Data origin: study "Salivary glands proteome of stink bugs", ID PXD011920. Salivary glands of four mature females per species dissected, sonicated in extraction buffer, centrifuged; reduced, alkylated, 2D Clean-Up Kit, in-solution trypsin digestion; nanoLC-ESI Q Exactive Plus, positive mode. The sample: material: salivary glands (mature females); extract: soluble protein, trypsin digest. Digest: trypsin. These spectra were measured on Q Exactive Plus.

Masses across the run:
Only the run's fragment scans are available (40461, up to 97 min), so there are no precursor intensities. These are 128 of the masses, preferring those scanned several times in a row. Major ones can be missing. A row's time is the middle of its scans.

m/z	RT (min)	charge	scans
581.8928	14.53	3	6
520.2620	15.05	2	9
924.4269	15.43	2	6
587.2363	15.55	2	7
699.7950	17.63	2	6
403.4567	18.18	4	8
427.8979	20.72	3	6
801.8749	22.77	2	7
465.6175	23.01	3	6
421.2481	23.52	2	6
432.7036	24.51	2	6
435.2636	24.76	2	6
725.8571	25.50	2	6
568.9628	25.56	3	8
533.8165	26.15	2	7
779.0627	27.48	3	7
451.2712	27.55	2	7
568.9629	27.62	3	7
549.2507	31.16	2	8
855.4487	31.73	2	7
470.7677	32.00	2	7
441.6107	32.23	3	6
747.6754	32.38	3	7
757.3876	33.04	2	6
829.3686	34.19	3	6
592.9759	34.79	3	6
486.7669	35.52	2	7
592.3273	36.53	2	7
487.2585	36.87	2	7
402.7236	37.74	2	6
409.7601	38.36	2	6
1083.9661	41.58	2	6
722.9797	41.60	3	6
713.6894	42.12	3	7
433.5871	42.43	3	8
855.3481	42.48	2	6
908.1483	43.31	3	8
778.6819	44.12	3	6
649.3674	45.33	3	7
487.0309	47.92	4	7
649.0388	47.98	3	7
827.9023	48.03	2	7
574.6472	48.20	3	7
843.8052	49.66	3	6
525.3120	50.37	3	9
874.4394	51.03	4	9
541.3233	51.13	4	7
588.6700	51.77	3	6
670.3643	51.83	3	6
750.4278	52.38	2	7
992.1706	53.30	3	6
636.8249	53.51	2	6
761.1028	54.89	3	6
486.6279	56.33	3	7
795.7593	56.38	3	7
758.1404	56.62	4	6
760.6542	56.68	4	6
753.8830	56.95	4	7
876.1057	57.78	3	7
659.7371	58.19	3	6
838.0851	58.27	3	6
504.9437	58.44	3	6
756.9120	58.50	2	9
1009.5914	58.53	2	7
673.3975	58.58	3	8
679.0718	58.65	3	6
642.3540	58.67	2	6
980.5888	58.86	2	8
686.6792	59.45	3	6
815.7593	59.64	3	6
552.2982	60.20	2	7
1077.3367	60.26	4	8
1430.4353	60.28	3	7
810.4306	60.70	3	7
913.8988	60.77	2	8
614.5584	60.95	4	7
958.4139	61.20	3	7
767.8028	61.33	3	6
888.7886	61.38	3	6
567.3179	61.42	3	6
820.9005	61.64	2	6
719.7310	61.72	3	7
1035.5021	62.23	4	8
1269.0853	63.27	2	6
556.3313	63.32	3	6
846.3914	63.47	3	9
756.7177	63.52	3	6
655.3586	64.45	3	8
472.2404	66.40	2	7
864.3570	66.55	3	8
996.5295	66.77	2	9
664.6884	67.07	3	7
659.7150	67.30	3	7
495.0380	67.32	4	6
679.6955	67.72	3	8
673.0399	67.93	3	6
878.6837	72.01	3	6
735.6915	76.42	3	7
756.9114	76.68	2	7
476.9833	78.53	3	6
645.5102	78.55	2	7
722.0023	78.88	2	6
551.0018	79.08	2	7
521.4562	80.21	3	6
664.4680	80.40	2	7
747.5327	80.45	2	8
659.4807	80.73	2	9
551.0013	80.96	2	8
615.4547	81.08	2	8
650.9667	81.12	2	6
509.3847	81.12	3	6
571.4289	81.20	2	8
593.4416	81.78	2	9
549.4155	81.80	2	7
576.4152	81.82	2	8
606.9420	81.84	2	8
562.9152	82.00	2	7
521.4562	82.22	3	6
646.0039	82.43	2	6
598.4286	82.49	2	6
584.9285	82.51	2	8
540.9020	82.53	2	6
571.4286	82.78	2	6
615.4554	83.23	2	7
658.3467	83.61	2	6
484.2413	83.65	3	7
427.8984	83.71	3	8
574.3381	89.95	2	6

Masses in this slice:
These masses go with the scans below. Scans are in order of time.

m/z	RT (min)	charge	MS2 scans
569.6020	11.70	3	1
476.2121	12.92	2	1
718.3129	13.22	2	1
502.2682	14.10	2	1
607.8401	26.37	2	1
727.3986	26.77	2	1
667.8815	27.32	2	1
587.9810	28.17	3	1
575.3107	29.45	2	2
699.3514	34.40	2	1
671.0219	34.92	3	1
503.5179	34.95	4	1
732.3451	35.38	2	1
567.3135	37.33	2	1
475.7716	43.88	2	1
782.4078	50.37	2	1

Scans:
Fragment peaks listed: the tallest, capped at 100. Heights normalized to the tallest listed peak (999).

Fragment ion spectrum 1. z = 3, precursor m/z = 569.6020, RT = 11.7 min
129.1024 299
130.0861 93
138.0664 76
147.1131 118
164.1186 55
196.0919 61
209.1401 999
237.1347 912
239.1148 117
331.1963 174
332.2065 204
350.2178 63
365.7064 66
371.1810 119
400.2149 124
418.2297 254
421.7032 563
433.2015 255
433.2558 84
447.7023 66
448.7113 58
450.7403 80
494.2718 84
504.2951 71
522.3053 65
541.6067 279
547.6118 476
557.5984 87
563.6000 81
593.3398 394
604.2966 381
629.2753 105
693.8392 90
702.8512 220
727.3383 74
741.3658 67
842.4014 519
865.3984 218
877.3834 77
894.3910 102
Fragment ions: none
Candidate peptides: not identified

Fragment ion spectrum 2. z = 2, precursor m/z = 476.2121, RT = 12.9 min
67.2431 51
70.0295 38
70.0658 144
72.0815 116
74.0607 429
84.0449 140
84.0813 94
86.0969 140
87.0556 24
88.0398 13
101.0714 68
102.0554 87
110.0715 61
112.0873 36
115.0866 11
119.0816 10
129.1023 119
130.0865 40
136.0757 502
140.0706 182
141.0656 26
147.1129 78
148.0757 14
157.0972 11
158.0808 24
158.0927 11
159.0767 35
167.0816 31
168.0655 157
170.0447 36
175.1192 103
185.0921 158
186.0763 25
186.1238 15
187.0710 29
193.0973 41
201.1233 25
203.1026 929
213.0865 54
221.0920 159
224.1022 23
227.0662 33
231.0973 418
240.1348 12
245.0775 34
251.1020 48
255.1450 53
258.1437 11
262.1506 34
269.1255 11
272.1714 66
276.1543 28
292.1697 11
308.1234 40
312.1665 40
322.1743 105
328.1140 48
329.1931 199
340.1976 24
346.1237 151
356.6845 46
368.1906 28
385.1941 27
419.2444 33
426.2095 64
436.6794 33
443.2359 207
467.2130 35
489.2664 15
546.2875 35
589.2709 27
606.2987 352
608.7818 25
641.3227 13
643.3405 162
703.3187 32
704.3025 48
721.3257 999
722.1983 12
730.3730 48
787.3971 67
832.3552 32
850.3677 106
Fragment ions: P immonium at 70.0658, a1 at 74.0607, E-H2O immonium at 84.0449, N immonium at 87.0556, D immonium at 88.0398, E immonium at 102.0554, R-NH3 immonium at 112.0873, Y immonium at 136.0757, y1-NH3 at 158.0927, y1 at 175.1192, a2 at 203.1026, b2-H2O at 213.0865, internal-ED-H2O at 227.0662, b2 at 231.0973, internal-ED at 245.0775, y2-NH3 at 255.1450, internal-NGP at 269.1255, y2 at 272.1714, y3-NH3 at 312.1665, b3-H2O at 328.1140, y3 at 329.1931, b3 at 346.1237, y4-NH3 at 426.2095, y4 at 443.2359, y5-NH3 at 589.2709, y5 at 606.2987, y6-H2O at 703.3187, y6-NH3 at 704.3025, y6 at 721.3257, y7-H2O at 832.3552, y7 at 850.3677
Candidate peptides:
1. TEDYNGPR | 0.99
Probably co-isolated: YGSPGNVEK, charge 2, m/z 475.73; its peaks: y1 at 147.1129, b2 at 221.0920, y2 at 276.1543, b3 at 308.1234, y4 at 489.2664, y5 at 546.2875, y6 at 643.3405, y7 at 730.3730, y8 at 787.3971

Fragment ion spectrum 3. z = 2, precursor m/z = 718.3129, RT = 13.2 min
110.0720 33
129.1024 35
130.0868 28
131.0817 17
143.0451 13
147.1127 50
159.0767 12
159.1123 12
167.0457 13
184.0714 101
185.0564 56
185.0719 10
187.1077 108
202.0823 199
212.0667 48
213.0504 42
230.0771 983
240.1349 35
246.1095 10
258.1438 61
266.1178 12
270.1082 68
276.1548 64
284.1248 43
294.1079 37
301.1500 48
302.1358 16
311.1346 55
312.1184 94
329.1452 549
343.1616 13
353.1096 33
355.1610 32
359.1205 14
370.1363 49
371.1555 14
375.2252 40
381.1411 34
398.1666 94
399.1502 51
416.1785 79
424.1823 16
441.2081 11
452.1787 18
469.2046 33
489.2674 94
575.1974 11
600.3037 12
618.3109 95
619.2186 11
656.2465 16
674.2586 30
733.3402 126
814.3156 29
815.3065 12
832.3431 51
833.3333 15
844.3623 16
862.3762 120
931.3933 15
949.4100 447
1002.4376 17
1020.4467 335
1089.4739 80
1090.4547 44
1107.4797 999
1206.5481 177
Fragment ions: y1-H2O at 129.1024, y1-NH3 at 130.0868, internal-SA-CO at 131.0817, y1 at 147.1127, internal-SA at 159.0767, internal-VS-CO at 159.1123, internal-VS at 187.1077, a2 at 202.0823, b2-H2O at 212.0667, b2-NH3 at 213.0504, b2 at 230.0771, internal-SAS at 246.1095, y2-H2O at 258.1438, y2 at 276.1548, internal-DVS-H2O at 284.1248, a3 at 301.1500, internal-DVS at 302.1358, b3-H2O at 311.1346, b3-NH3 at 312.1184, b3 at 329.1452, internal-ENV at 343.1616, internal-DEN at 359.1205, y3 at 375.2252, b4-H2O at 398.1666, b4-NH3 at 399.1502, b4 at 416.1785, b5-H2O at 469.2046, y4 at 489.2674, y5-H2O at 600.3037, y5 at 618.3109, y6 at 733.3402, y7-H2O at 844.3623, y7 at 862.3762, y8-H2O at 931.3933, y8 at 949.4100, y9-H2O at 1002.4376, y9 at 1020.4467, y10-H2O at 1089.4739, y10-NH3 at 1090.4547, y10 at 1107.4797, y11 at 1206.5481
Candidate peptides:
1. NDVSASEDENVEK | 0.99

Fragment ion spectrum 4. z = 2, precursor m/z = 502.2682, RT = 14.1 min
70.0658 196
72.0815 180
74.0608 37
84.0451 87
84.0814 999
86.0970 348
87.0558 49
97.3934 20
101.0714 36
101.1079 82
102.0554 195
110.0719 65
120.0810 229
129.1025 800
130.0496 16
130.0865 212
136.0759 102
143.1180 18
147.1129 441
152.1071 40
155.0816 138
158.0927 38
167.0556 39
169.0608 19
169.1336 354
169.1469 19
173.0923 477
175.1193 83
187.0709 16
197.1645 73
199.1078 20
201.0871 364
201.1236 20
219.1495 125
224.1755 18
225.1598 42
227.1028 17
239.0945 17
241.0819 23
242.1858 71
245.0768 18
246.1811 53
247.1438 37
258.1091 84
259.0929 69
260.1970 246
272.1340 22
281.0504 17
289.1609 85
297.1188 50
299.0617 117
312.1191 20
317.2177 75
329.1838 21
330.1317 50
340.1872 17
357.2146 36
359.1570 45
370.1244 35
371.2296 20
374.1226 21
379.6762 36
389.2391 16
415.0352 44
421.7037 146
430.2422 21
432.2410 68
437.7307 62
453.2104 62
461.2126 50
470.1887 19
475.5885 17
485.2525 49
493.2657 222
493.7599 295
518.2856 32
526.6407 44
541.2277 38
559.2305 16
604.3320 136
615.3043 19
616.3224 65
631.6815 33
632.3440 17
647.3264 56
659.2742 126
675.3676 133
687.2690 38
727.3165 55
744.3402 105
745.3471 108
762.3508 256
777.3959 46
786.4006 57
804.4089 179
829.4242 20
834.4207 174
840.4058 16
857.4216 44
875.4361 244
Fragment ions: E-H2O immonium at 84.0451, K-NH3 immonium at 84.0814, L/I immonium at 86.0970, a1 at 101.1079, E immonium at 102.0554, y1-H2O at 129.1025, y1-NH3 at 130.0865, y1 at 147.1129, b2-H2O at 224.1755, b2-NH3 at 225.1598, b2 at 242.1858, y2 at 260.1970, b3-NH3 at 340.1872, b3 at 357.2146, y3-H2O at 371.2296, internal-DEE at 374.1226, y3 at 389.2391, precursor-H2O++ at 493.2657, precursor-NH3++ at 493.7599, y4 at 518.2856, b5 at 615.3043, y5 at 647.3264, b6-NH3 at 727.3165, b6 at 744.3402, y6 at 762.3508, b7-NH3 at 840.4058, b7 at 857.4216, y7 at 875.4361
Candidate peptides:
1. KLDEEEIK | 0.99

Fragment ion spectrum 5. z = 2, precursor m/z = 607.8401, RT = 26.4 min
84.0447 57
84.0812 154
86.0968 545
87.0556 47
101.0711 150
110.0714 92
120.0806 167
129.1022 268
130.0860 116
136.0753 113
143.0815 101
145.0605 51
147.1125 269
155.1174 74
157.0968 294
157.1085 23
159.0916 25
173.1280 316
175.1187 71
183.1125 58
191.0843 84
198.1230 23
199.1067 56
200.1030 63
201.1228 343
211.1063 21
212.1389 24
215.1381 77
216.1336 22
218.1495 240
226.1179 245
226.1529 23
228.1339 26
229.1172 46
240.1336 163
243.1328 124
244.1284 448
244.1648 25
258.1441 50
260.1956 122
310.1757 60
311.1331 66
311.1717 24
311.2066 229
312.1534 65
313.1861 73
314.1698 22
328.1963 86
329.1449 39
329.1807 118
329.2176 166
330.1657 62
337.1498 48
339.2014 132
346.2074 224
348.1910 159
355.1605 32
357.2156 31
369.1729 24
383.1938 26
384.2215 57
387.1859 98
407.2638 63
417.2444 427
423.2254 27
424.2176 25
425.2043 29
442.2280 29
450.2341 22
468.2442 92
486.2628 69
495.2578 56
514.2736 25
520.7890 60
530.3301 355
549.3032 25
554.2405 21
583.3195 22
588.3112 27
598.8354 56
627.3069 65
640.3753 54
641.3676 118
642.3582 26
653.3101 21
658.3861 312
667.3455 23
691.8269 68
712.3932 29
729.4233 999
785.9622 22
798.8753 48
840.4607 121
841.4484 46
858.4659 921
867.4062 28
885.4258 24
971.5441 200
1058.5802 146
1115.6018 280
Fragment ions: E-H2O immonium at 84.0447, K-NH3 immonium at 84.0812, L/I immonium at 86.0968, Q immonium at 101.0711, a2 at 129.1022, y1-NH3 at 130.0860, internal-GS at 145.0605, y1 at 147.1125, b2 at 157.0968, internal-AQ at 200.1030, y2-NH3 at 201.1228, internal-LE-CO at 215.1381, a3 at 216.1336, y2 at 218.1495, b3-H2O at 226.1179, internal-GSL-H2O at 240.1336, internal-LE at 243.1328, b3 at 244.1284, internal-GSL at 258.1441, internal-EAQ-H2O at 311.1331, internal-SLE-H2O at 312.1534, internal-AQL at 313.1861, internal-LEA at 314.1698, y3-H2O at 328.1963, internal-EAQ at 329.1449, y3-NH3 at 329.1807, a4 at 329.2176, internal-SLE at 330.1657, b4-H2O at 339.2014, y3 at 346.2074, b4 at 357.2156, internal-AQLA at 384.2215, internal-GSLE at 387.1859, y4 at 417.2444, internal-LEAQ at 442.2280, b5-H2O at 468.2442, y10-H2O++ at 520.7890, y5 at 530.3301, y11-H2O++ at 549.3032, precursor-H2O++ at 598.8354, y6 at 658.3861, b7-H2O at 667.3455, y7-NH3 at 712.3932, y7 at 729.4233, y8-H2O at 840.4607, y8 at 858.4659, y9 at 971.5441, y10 at 1058.5802, y11 at 1115.6018
Candidate peptides:
1. VGSLEAQLAQAK | 0.99

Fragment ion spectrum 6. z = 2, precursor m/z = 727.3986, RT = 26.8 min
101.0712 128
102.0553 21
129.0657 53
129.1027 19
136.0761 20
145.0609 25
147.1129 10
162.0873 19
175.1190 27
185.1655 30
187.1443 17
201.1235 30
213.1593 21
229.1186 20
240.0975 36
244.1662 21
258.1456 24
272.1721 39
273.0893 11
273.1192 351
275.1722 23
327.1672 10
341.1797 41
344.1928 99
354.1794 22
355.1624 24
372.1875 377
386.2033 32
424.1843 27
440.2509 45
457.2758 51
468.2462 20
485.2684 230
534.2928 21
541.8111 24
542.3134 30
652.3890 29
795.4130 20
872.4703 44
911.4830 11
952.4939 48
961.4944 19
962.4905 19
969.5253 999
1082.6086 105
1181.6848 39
Fragment ions: Q immonium at 101.0712, Y immonium at 136.0761, b2 at 145.0609, y1 at 175.1190, internal-VI-CO at 185.1655, internal-VI at 213.1593, b3 at 273.1192, a4 at 344.1928, b4-H2O at 354.1794, b4-NH3 at 355.1624, b4 at 372.1875, a5 at 457.2758, b5-NH3 at 468.2462, b5 at 485.2684, y10++ at 541.8111, y10++ isotope at 542.3134, y6 at 652.3890, y8 at 872.4703, y9-NH3 at 952.4939, y9 at 969.5253, y10 at 1082.6086, y11 at 1181.6848
Candidate peptides:
1. SGQVIPGYGHAVLR | 0.99

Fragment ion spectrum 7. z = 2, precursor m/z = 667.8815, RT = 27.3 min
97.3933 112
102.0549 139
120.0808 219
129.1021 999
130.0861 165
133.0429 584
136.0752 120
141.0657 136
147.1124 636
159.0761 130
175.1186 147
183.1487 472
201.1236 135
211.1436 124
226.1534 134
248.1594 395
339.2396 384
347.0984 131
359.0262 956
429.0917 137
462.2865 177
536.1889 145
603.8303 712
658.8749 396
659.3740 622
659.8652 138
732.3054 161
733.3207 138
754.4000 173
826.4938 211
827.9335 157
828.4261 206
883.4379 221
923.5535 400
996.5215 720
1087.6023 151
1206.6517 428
Fragment ions: E immonium at 102.0549, y1-H2O at 129.1021, y1-NH3 at 130.0861, Y immonium at 136.0752, y1 at 147.1124, internal-PI-CO at 183.1487, internal-PI at 211.1436, b2 at 226.1534, y2 at 248.1594, b3 at 339.2396, y4 at 462.2865, y10++ at 603.8303, precursor-H2O++ at 658.8749, precursor-NH3++ at 659.3740, y6 at 754.4000, y7 at 883.4379, y8 at 996.5215, b9 at 1087.6023, y10 at 1206.6517
Candidate peptides:
1. KPIIEYETLTK | 0.99

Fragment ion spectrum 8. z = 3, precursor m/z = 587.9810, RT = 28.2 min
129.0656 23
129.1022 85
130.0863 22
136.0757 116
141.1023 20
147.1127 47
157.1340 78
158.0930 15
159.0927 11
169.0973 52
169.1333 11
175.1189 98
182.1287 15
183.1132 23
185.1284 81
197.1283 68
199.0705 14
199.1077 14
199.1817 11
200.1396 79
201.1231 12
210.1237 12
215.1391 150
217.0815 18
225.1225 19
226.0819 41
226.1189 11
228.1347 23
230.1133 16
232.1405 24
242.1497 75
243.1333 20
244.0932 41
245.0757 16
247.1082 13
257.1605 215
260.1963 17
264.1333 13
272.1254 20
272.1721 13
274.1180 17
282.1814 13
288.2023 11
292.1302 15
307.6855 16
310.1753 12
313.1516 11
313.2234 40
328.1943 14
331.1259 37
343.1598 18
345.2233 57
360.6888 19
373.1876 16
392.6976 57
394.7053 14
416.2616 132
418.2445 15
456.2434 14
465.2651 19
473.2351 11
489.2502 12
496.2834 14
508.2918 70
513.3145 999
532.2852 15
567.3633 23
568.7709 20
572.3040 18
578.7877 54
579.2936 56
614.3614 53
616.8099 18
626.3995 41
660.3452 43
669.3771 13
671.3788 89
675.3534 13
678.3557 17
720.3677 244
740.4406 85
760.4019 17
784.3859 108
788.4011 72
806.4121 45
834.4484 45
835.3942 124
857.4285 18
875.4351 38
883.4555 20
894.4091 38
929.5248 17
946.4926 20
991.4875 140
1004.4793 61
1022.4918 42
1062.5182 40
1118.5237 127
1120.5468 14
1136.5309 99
Fragment ions: internal-PA-CO at 141.1023, internal-AI-CO at 157.1340, y1-NH3 at 158.0930, internal-PA at 169.0973, y1 at 175.1189, internal-AI at 185.1284, internal-SE-H2O at 199.0705, internal-NI-CO at 200.1396, a2 at 215.1391, internal-SE at 217.0815, b2-H2O at 225.1225, internal-EN-H2O at 226.0819, internal-NI at 228.1347, y2 at 232.1405, internal-AIG at 242.1497, b2 at 243.1333, internal-EN at 244.0932, y5++ at 257.1605, internal-IPA at 282.1814, y3-NH3 at 328.1943, internal-SEN at 331.1259, y3 at 345.2233, b7-H2O++ at 394.7053, y4 at 416.2616, y5-NH3 at 496.2834, y5 at 513.3145, b5-H2O at 532.2852, b10++ at 568.7709, y6 at 626.3995, b6-H2O at 660.3452, y12++ at 675.3534, b6 at 678.3557, y7 at 740.4406, y14++ at 760.4019, b7-H2O at 788.4011, b7 at 806.4121, b8-H2O at 875.4351, b9-H2O at 1004.4793, b9 at 1022.4918, b10-H2O at 1118.5237, b10 at 1136.5309
Candidate peptides:
1. EIGLHQQSENIPAIGR | 0.99

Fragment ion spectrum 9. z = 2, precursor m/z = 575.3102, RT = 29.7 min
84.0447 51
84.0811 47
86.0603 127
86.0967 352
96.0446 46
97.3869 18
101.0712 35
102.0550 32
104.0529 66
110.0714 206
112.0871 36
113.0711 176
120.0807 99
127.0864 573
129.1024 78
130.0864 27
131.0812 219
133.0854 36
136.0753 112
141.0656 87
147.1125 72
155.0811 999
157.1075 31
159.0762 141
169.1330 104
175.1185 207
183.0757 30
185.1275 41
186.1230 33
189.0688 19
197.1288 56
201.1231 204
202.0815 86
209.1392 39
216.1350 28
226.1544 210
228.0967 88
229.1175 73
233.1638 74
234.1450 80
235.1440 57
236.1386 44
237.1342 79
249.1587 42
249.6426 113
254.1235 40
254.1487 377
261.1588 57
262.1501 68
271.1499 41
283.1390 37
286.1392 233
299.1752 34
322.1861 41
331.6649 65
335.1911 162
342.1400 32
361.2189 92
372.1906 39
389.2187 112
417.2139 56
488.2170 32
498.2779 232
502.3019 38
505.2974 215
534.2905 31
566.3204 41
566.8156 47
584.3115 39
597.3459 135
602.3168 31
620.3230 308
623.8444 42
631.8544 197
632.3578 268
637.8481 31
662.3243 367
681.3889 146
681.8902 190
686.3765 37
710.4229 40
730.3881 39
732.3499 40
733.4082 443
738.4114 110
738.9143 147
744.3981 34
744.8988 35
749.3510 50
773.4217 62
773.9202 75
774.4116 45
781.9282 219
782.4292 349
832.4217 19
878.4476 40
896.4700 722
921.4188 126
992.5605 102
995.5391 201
Fragment ions: K-NH3 immonium at 84.0811, L/I immonium at 86.0967, a2 at 127.0864, y1-H2O at 129.1024, y1-NH3 at 130.0864, Y immonium at 136.0753, y1 at 147.1125, b2 at 155.0811, internal-PV-CO at 169.1330, internal-PV at 197.1288, internal-ID-CO at 201.1231, y2-H2O at 216.1350, a3 at 226.1544, internal-ID at 229.1175, y2 at 234.1450, b3-H2O at 236.1386, b3 at 254.1487, internal-IDG at 286.1392, y3 at 335.1911, a4 at 389.2187, b4 at 417.2139, y9++ at 498.2779, y5 at 505.2974, y6-H2O at 602.3168, y6 at 620.3230, y7 at 733.4082, y8 at 896.4700, y9 at 995.5391
Candidate peptides:
1. GPVYIDGLTSK | 0.99

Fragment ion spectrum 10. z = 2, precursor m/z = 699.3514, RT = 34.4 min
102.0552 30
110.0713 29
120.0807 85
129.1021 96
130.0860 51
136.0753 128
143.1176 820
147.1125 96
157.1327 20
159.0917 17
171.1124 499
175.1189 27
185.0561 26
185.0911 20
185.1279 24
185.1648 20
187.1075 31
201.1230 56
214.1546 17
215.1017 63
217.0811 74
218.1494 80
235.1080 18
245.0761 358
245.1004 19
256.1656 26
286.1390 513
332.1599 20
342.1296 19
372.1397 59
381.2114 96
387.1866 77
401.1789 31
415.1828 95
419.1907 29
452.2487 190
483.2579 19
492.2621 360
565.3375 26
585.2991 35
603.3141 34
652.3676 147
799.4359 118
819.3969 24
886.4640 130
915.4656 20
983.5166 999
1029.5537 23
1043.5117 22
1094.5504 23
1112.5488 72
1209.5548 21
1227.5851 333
Fragment ions: E immonium at 102.0552, F immonium at 120.0807, y1-H2O at 129.1021, y1-NH3 at 130.0860, Y immonium at 136.0753, a2 at 143.1176, y1 at 147.1125, internal-IA-CO at 157.1327, b2 at 171.1124, internal-PS at 185.0911, internal-IA at 185.1279, internal-VD-CO at 187.1075, y2-NH3 at 201.1230, internal-VD at 215.1017, internal-DE-CO at 217.0811, y2 at 218.1494, internal-SF at 235.1080, internal-DE at 245.0761, b3 at 286.1390, internal-PSF at 332.1599, internal-DEP at 342.1296, y3 at 381.2114, a4 at 387.1866, b4 at 415.1828, internal-PSFS at 419.1907, y4 at 452.2487, y9-H2O++ at 483.2579, y9++ at 492.2621, y5 at 565.3375, internal-PSFSIA at 603.3141, y6 at 652.3676, y7 at 799.4359, y8 at 886.4640, y9 at 983.5166, y10-H2O at 1094.5504, y11 at 1227.5851
Candidate peptides:
1. AVDEPSFSIAYAK | 0.99

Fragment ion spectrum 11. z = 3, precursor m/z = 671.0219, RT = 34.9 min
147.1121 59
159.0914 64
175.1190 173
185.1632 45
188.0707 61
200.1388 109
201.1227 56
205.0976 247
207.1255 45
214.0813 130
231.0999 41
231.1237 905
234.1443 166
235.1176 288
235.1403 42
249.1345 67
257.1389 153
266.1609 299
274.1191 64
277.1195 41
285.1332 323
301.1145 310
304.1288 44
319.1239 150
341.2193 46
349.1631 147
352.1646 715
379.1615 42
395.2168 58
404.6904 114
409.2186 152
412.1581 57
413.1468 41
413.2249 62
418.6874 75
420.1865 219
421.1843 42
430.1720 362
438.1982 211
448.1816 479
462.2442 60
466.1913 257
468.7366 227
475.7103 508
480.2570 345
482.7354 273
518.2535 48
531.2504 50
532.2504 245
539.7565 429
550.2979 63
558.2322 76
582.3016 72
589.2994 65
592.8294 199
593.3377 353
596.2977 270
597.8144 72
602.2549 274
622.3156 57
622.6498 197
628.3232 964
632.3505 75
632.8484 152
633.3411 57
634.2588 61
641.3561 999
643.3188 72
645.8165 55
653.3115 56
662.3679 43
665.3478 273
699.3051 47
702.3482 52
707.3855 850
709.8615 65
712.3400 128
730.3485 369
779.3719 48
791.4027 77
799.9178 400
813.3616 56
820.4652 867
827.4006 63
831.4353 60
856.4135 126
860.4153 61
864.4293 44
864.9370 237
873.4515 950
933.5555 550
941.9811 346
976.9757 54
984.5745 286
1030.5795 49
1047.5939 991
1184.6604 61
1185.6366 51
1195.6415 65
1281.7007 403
Fragment ions: y1 at 175.1190, internal-PH-CO at 207.1255, internal-PH at 235.1176, b2-NH3 at 249.1345, internal-HF-CO at 257.1389, b2 at 266.1609, internal-HF at 285.1332, internal-NLL at 341.2193, internal-PHN at 349.1631, b3-H2O at 395.2168, y3 at 409.2186, b3 at 413.2249, y4-H2O at 462.2442, y4 at 480.2570, b8++ at 482.7354, b9++ at 539.7565, y10++ at 592.8294, y5 at 593.3377, b10++ at 596.2977, y16+++ at 628.3232, y11-H2O++ at 632.3505, y11-NH3++ at 632.8484, y11++ at 641.3561, precursor-NH3+++ at 665.3478, y6 at 707.3855, b12++ at 709.8615, b6-H2O at 712.3400, b6 at 730.3485, y14-NH3++ at 791.4027, y14++ at 799.9178, y7 at 820.4652, b7 at 827.4006, y15-NH3++ at 864.9370, y15++ at 873.4515, y8 at 933.5555, y16++ at 941.9811, y9 at 1047.5939, y10 at 1184.6604, y11 at 1281.7007
Candidate peptides:
1. KHFSTEPHNLLNLASFR | 0.99

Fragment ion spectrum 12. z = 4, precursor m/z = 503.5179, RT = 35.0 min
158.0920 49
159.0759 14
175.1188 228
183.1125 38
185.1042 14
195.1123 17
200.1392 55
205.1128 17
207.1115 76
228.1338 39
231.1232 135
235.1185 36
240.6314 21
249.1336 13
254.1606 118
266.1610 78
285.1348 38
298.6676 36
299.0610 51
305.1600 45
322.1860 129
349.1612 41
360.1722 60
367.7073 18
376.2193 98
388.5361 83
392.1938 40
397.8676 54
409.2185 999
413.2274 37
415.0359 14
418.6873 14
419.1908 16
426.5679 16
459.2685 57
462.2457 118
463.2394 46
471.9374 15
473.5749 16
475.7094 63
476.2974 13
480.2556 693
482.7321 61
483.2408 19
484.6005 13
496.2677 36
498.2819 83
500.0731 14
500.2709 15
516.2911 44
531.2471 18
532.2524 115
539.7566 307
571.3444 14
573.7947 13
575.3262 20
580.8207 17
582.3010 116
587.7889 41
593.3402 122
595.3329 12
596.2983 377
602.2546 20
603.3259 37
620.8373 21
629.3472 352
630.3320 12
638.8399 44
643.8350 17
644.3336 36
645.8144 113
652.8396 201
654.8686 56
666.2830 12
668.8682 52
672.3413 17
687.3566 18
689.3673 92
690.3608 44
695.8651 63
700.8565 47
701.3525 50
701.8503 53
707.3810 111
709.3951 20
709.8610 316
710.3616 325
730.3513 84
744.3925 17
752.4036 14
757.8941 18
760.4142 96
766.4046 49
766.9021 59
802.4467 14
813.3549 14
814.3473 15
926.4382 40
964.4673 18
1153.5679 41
Same neutral mass as scan 11, in a different charge state and at about the same time. Shared peaks include that scan's b9++, b10++, b12++, y1, y3, y4, y5 and y6.
Fragment ions: y1-NH3 at 158.0920, internal-AS at 159.0759, y1 at 175.1188, internal-NL-CO at 200.1392, y3++ at 205.1128, internal-NL at 228.1338, internal-PH at 235.1185, y4++ at 240.6314, b2-NH3 at 249.1336, b2 at 266.1610, internal-HF at 285.1348, y2-NH3 at 305.1600, y2 at 322.1860, internal-PHN at 349.1612, b9+++ at 360.1722, y3-NH3 at 392.1938, b10+++ at 397.8676, y3 at 409.2185, b3 at 413.2274, y4-H2O at 462.2457, b12+++ at 473.5749, y4 at 480.2556, b8++ at 482.7321, b9-NH3++ at 531.2471, b9++ at 539.7566, y5-H2O at 575.3262, b10-NH3++ at 587.7889, y5 at 593.3402, b10++ at 596.2983, b11-H2O++ at 643.8350, b11++ at 652.8396, y6-H2O at 689.3673, y6-NH3 at 690.3608, b12-H2O++ at 700.8565, b12-NH3++ at 701.3525, b12-NH3++ isotope at 701.8503, y6 at 707.3810, b12++ at 709.8610, b12++ isotope at 710.3616, b6 at 730.3513, b13-NH3++ at 757.8941, b13++ at 766.4046, b13++ isotope at 766.9021, b8 at 964.4673
Candidate peptides:
1. KHFSTEPHNLLNLASFR | 0.99

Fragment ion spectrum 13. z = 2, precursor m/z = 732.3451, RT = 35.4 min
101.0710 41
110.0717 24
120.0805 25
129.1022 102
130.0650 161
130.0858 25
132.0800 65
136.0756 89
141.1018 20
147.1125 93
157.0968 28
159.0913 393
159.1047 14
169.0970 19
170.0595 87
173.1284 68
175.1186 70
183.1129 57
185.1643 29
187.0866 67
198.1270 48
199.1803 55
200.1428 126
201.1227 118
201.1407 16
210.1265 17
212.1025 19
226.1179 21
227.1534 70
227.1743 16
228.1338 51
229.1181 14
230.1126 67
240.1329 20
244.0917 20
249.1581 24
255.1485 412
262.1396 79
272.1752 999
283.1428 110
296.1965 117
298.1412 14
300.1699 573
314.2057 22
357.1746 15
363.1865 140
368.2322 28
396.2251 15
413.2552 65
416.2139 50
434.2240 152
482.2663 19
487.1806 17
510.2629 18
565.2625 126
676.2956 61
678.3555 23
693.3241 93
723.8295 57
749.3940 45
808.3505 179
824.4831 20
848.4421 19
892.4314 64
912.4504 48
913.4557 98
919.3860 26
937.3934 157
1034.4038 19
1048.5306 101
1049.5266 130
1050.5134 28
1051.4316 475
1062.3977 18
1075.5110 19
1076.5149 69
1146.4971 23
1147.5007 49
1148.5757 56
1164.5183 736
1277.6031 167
Fragment ions: Q immonium at 101.0710, y1-H2O at 129.1022, y1-NH3 at 130.0858, y1 at 147.1125, W immonium at 159.0913, internal-LL-CO at 199.1803, internal-LL at 227.1743, internal-LN at 228.1338, internal-NE at 244.0917, y2 at 262.1396, a2 at 272.1752, b2 at 300.1699, internal-LNE at 357.1746, y3 at 363.1865, b3 at 413.2552, y4-H2O at 416.2139, y4 at 434.2240, internal-NEDQ at 487.1806, y5 at 565.2625, y6-NH3 at 676.2956, y6 at 693.3241, precursor-NH3++ at 723.8295, y7 at 808.3505, y8-H2O at 919.3860, y8 at 937.3934, y9-NH3 at 1034.4038, y9 at 1051.4316, y10-NH3 at 1147.5007, y10 at 1164.5183, y11 at 1277.6031
Candidate peptides:
1. WLLNEDQMATDK | 0.99

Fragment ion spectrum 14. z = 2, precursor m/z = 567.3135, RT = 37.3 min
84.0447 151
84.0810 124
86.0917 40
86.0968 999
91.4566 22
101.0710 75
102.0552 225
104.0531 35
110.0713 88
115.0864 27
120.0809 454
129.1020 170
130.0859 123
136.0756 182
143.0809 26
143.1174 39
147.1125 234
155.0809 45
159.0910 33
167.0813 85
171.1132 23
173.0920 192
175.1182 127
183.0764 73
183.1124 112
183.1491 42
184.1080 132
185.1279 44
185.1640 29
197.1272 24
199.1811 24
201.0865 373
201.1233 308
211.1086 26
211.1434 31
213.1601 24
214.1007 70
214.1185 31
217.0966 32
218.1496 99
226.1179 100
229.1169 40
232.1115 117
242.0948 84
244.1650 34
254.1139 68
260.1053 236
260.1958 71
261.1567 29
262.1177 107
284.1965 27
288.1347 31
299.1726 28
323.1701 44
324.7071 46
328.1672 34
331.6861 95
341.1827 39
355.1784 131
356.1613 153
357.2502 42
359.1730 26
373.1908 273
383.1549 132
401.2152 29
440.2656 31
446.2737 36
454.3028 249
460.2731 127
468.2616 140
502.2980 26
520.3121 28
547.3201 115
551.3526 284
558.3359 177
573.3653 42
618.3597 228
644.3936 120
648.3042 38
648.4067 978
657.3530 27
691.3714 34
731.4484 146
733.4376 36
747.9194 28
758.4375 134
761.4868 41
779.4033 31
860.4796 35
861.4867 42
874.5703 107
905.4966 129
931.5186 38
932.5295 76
Fragment ions: E-H2O immonium at 84.0447, K-NH3 immonium at 84.0810, L/I immonium at 86.0968, a1 at 102.0552, F immonium at 120.0809, y1-H2O at 129.1020, y1-NH3 at 130.0859, y1 at 147.1125, a2 at 201.1233, b2-H2O at 211.1086, y2 at 218.1496, b2 at 229.1169, internal-NAL at 299.1726, y4 at 460.2731, y5 at 573.3653, y6 at 644.3936, y7 at 758.4375, y8 at 905.4966
Candidate peptides:
1. EVFNALLEAK | 0.90
Probably co-isolated: EAAELATWIK, charge 2, m/z 566.31; its peaks: b2 at 201.0865, y2 at 260.1958, y3 at 446.2737, y4 at 547.3201, y5 at 618.3597, y7 at 860.4796, y8 at 931.5186

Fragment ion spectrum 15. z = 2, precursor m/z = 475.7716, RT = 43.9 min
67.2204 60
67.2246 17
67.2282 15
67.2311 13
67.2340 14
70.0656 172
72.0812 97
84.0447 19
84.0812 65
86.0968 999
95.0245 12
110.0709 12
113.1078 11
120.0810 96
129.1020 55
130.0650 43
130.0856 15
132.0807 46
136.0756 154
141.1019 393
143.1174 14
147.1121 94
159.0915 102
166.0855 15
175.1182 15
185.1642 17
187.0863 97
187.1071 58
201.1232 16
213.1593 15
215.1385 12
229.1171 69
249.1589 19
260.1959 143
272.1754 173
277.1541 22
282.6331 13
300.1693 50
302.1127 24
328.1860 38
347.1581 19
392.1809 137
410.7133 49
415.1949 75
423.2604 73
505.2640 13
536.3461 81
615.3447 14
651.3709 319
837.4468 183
Fragment ions: K-NH3 immonium at 84.0812, L/I immonium at 86.0968, y1-H2O at 129.1020, y1-NH3 at 130.0856, Y immonium at 136.0756, y1 at 147.1121, W immonium at 159.0915, internal-DL-CO at 201.1232, internal-DL at 229.1171, internal-LY-CO at 249.1589, a2 at 272.1754, internal-LY at 277.1541, b2 at 300.1693, internal-WD at 302.1127, y6-NH3++ at 410.7133, b3 at 415.1949, y3 at 423.2604, internal-DLLY at 505.2640, y4 at 536.3461, y5 at 651.3709, y6 at 837.4468
Candidate peptides:
1. LWDLLYK | 0.45
2. IWDIIYK | 0.45
The I/L forms fit the peaks equally well.

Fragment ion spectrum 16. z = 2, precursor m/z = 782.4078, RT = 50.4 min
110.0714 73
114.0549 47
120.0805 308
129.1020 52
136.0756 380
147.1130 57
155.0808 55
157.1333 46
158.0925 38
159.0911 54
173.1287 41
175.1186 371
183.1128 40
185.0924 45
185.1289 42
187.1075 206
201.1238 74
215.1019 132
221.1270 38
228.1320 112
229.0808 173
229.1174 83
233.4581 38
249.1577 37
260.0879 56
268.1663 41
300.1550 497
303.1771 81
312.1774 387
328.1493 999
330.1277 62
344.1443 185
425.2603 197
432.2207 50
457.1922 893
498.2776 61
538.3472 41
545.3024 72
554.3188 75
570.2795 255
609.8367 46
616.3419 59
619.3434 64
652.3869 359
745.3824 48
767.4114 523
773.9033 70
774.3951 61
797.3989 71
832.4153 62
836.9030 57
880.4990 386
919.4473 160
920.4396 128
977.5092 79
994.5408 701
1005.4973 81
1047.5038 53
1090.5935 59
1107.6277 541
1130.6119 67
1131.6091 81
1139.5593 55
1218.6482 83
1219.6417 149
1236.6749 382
Fragment ions: H immonium at 110.0714, b1 at 114.0549, y1-NH3 at 158.0925, y1 at 175.1186, internal-DV-CO at 187.1075, internal-VE-CO at 201.1238, internal-DV at 215.1019, internal-LN at 228.1320, b2 at 229.0808, internal-VE at 229.1174, a3 at 300.1550, y2 at 312.1774, b3 at 328.1493, internal-DVE at 344.1443, y3 at 425.2603, b4 at 457.1922, y4 at 538.3472, y9-H2O++ at 545.3024, y9++ at 554.3188, b5 at 570.2795, y10-H2O++ at 609.8367, y5 at 652.3869, y6 at 767.4114, precursor-NH3++ at 773.9033, b7 at 797.3989, y7 at 880.4990, y8-NH3 at 977.5092, y8 at 994.5408, y9-NH3 at 1090.5935, y9 at 1107.6277, b10 at 1139.5593, y10-H2O at 1218.6482, y10-NH3 at 1219.6417, y10 at 1236.6749
Candidate peptides:
1. (+42.01)-ADVELNIDNLIHR | 0.99

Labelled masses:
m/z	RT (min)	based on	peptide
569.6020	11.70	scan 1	unknown
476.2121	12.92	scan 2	TEDYNGPR
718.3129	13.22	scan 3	NDVSASEDENVEK
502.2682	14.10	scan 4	KLDEEEIK
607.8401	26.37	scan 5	VGSLEAQLAQAK
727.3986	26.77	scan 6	SGQVIPGYGHAVLR
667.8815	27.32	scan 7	KPIIEYETLTK
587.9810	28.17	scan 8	EIGLHQQSENIPAIGR
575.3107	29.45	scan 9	GPVYIDGLTSK
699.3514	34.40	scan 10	AVDEPSFSIAYAK
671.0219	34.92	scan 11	KHFSTEPHNLLNLASFR
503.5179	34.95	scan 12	KHFSTEPHNLLNLASFR
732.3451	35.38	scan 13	WLLNEDQMATDK
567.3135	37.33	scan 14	EVFNALLEAK
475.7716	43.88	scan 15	LWDLLYK (I or L uncertain)
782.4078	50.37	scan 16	(+42.01)-ADVELNIDNLIHR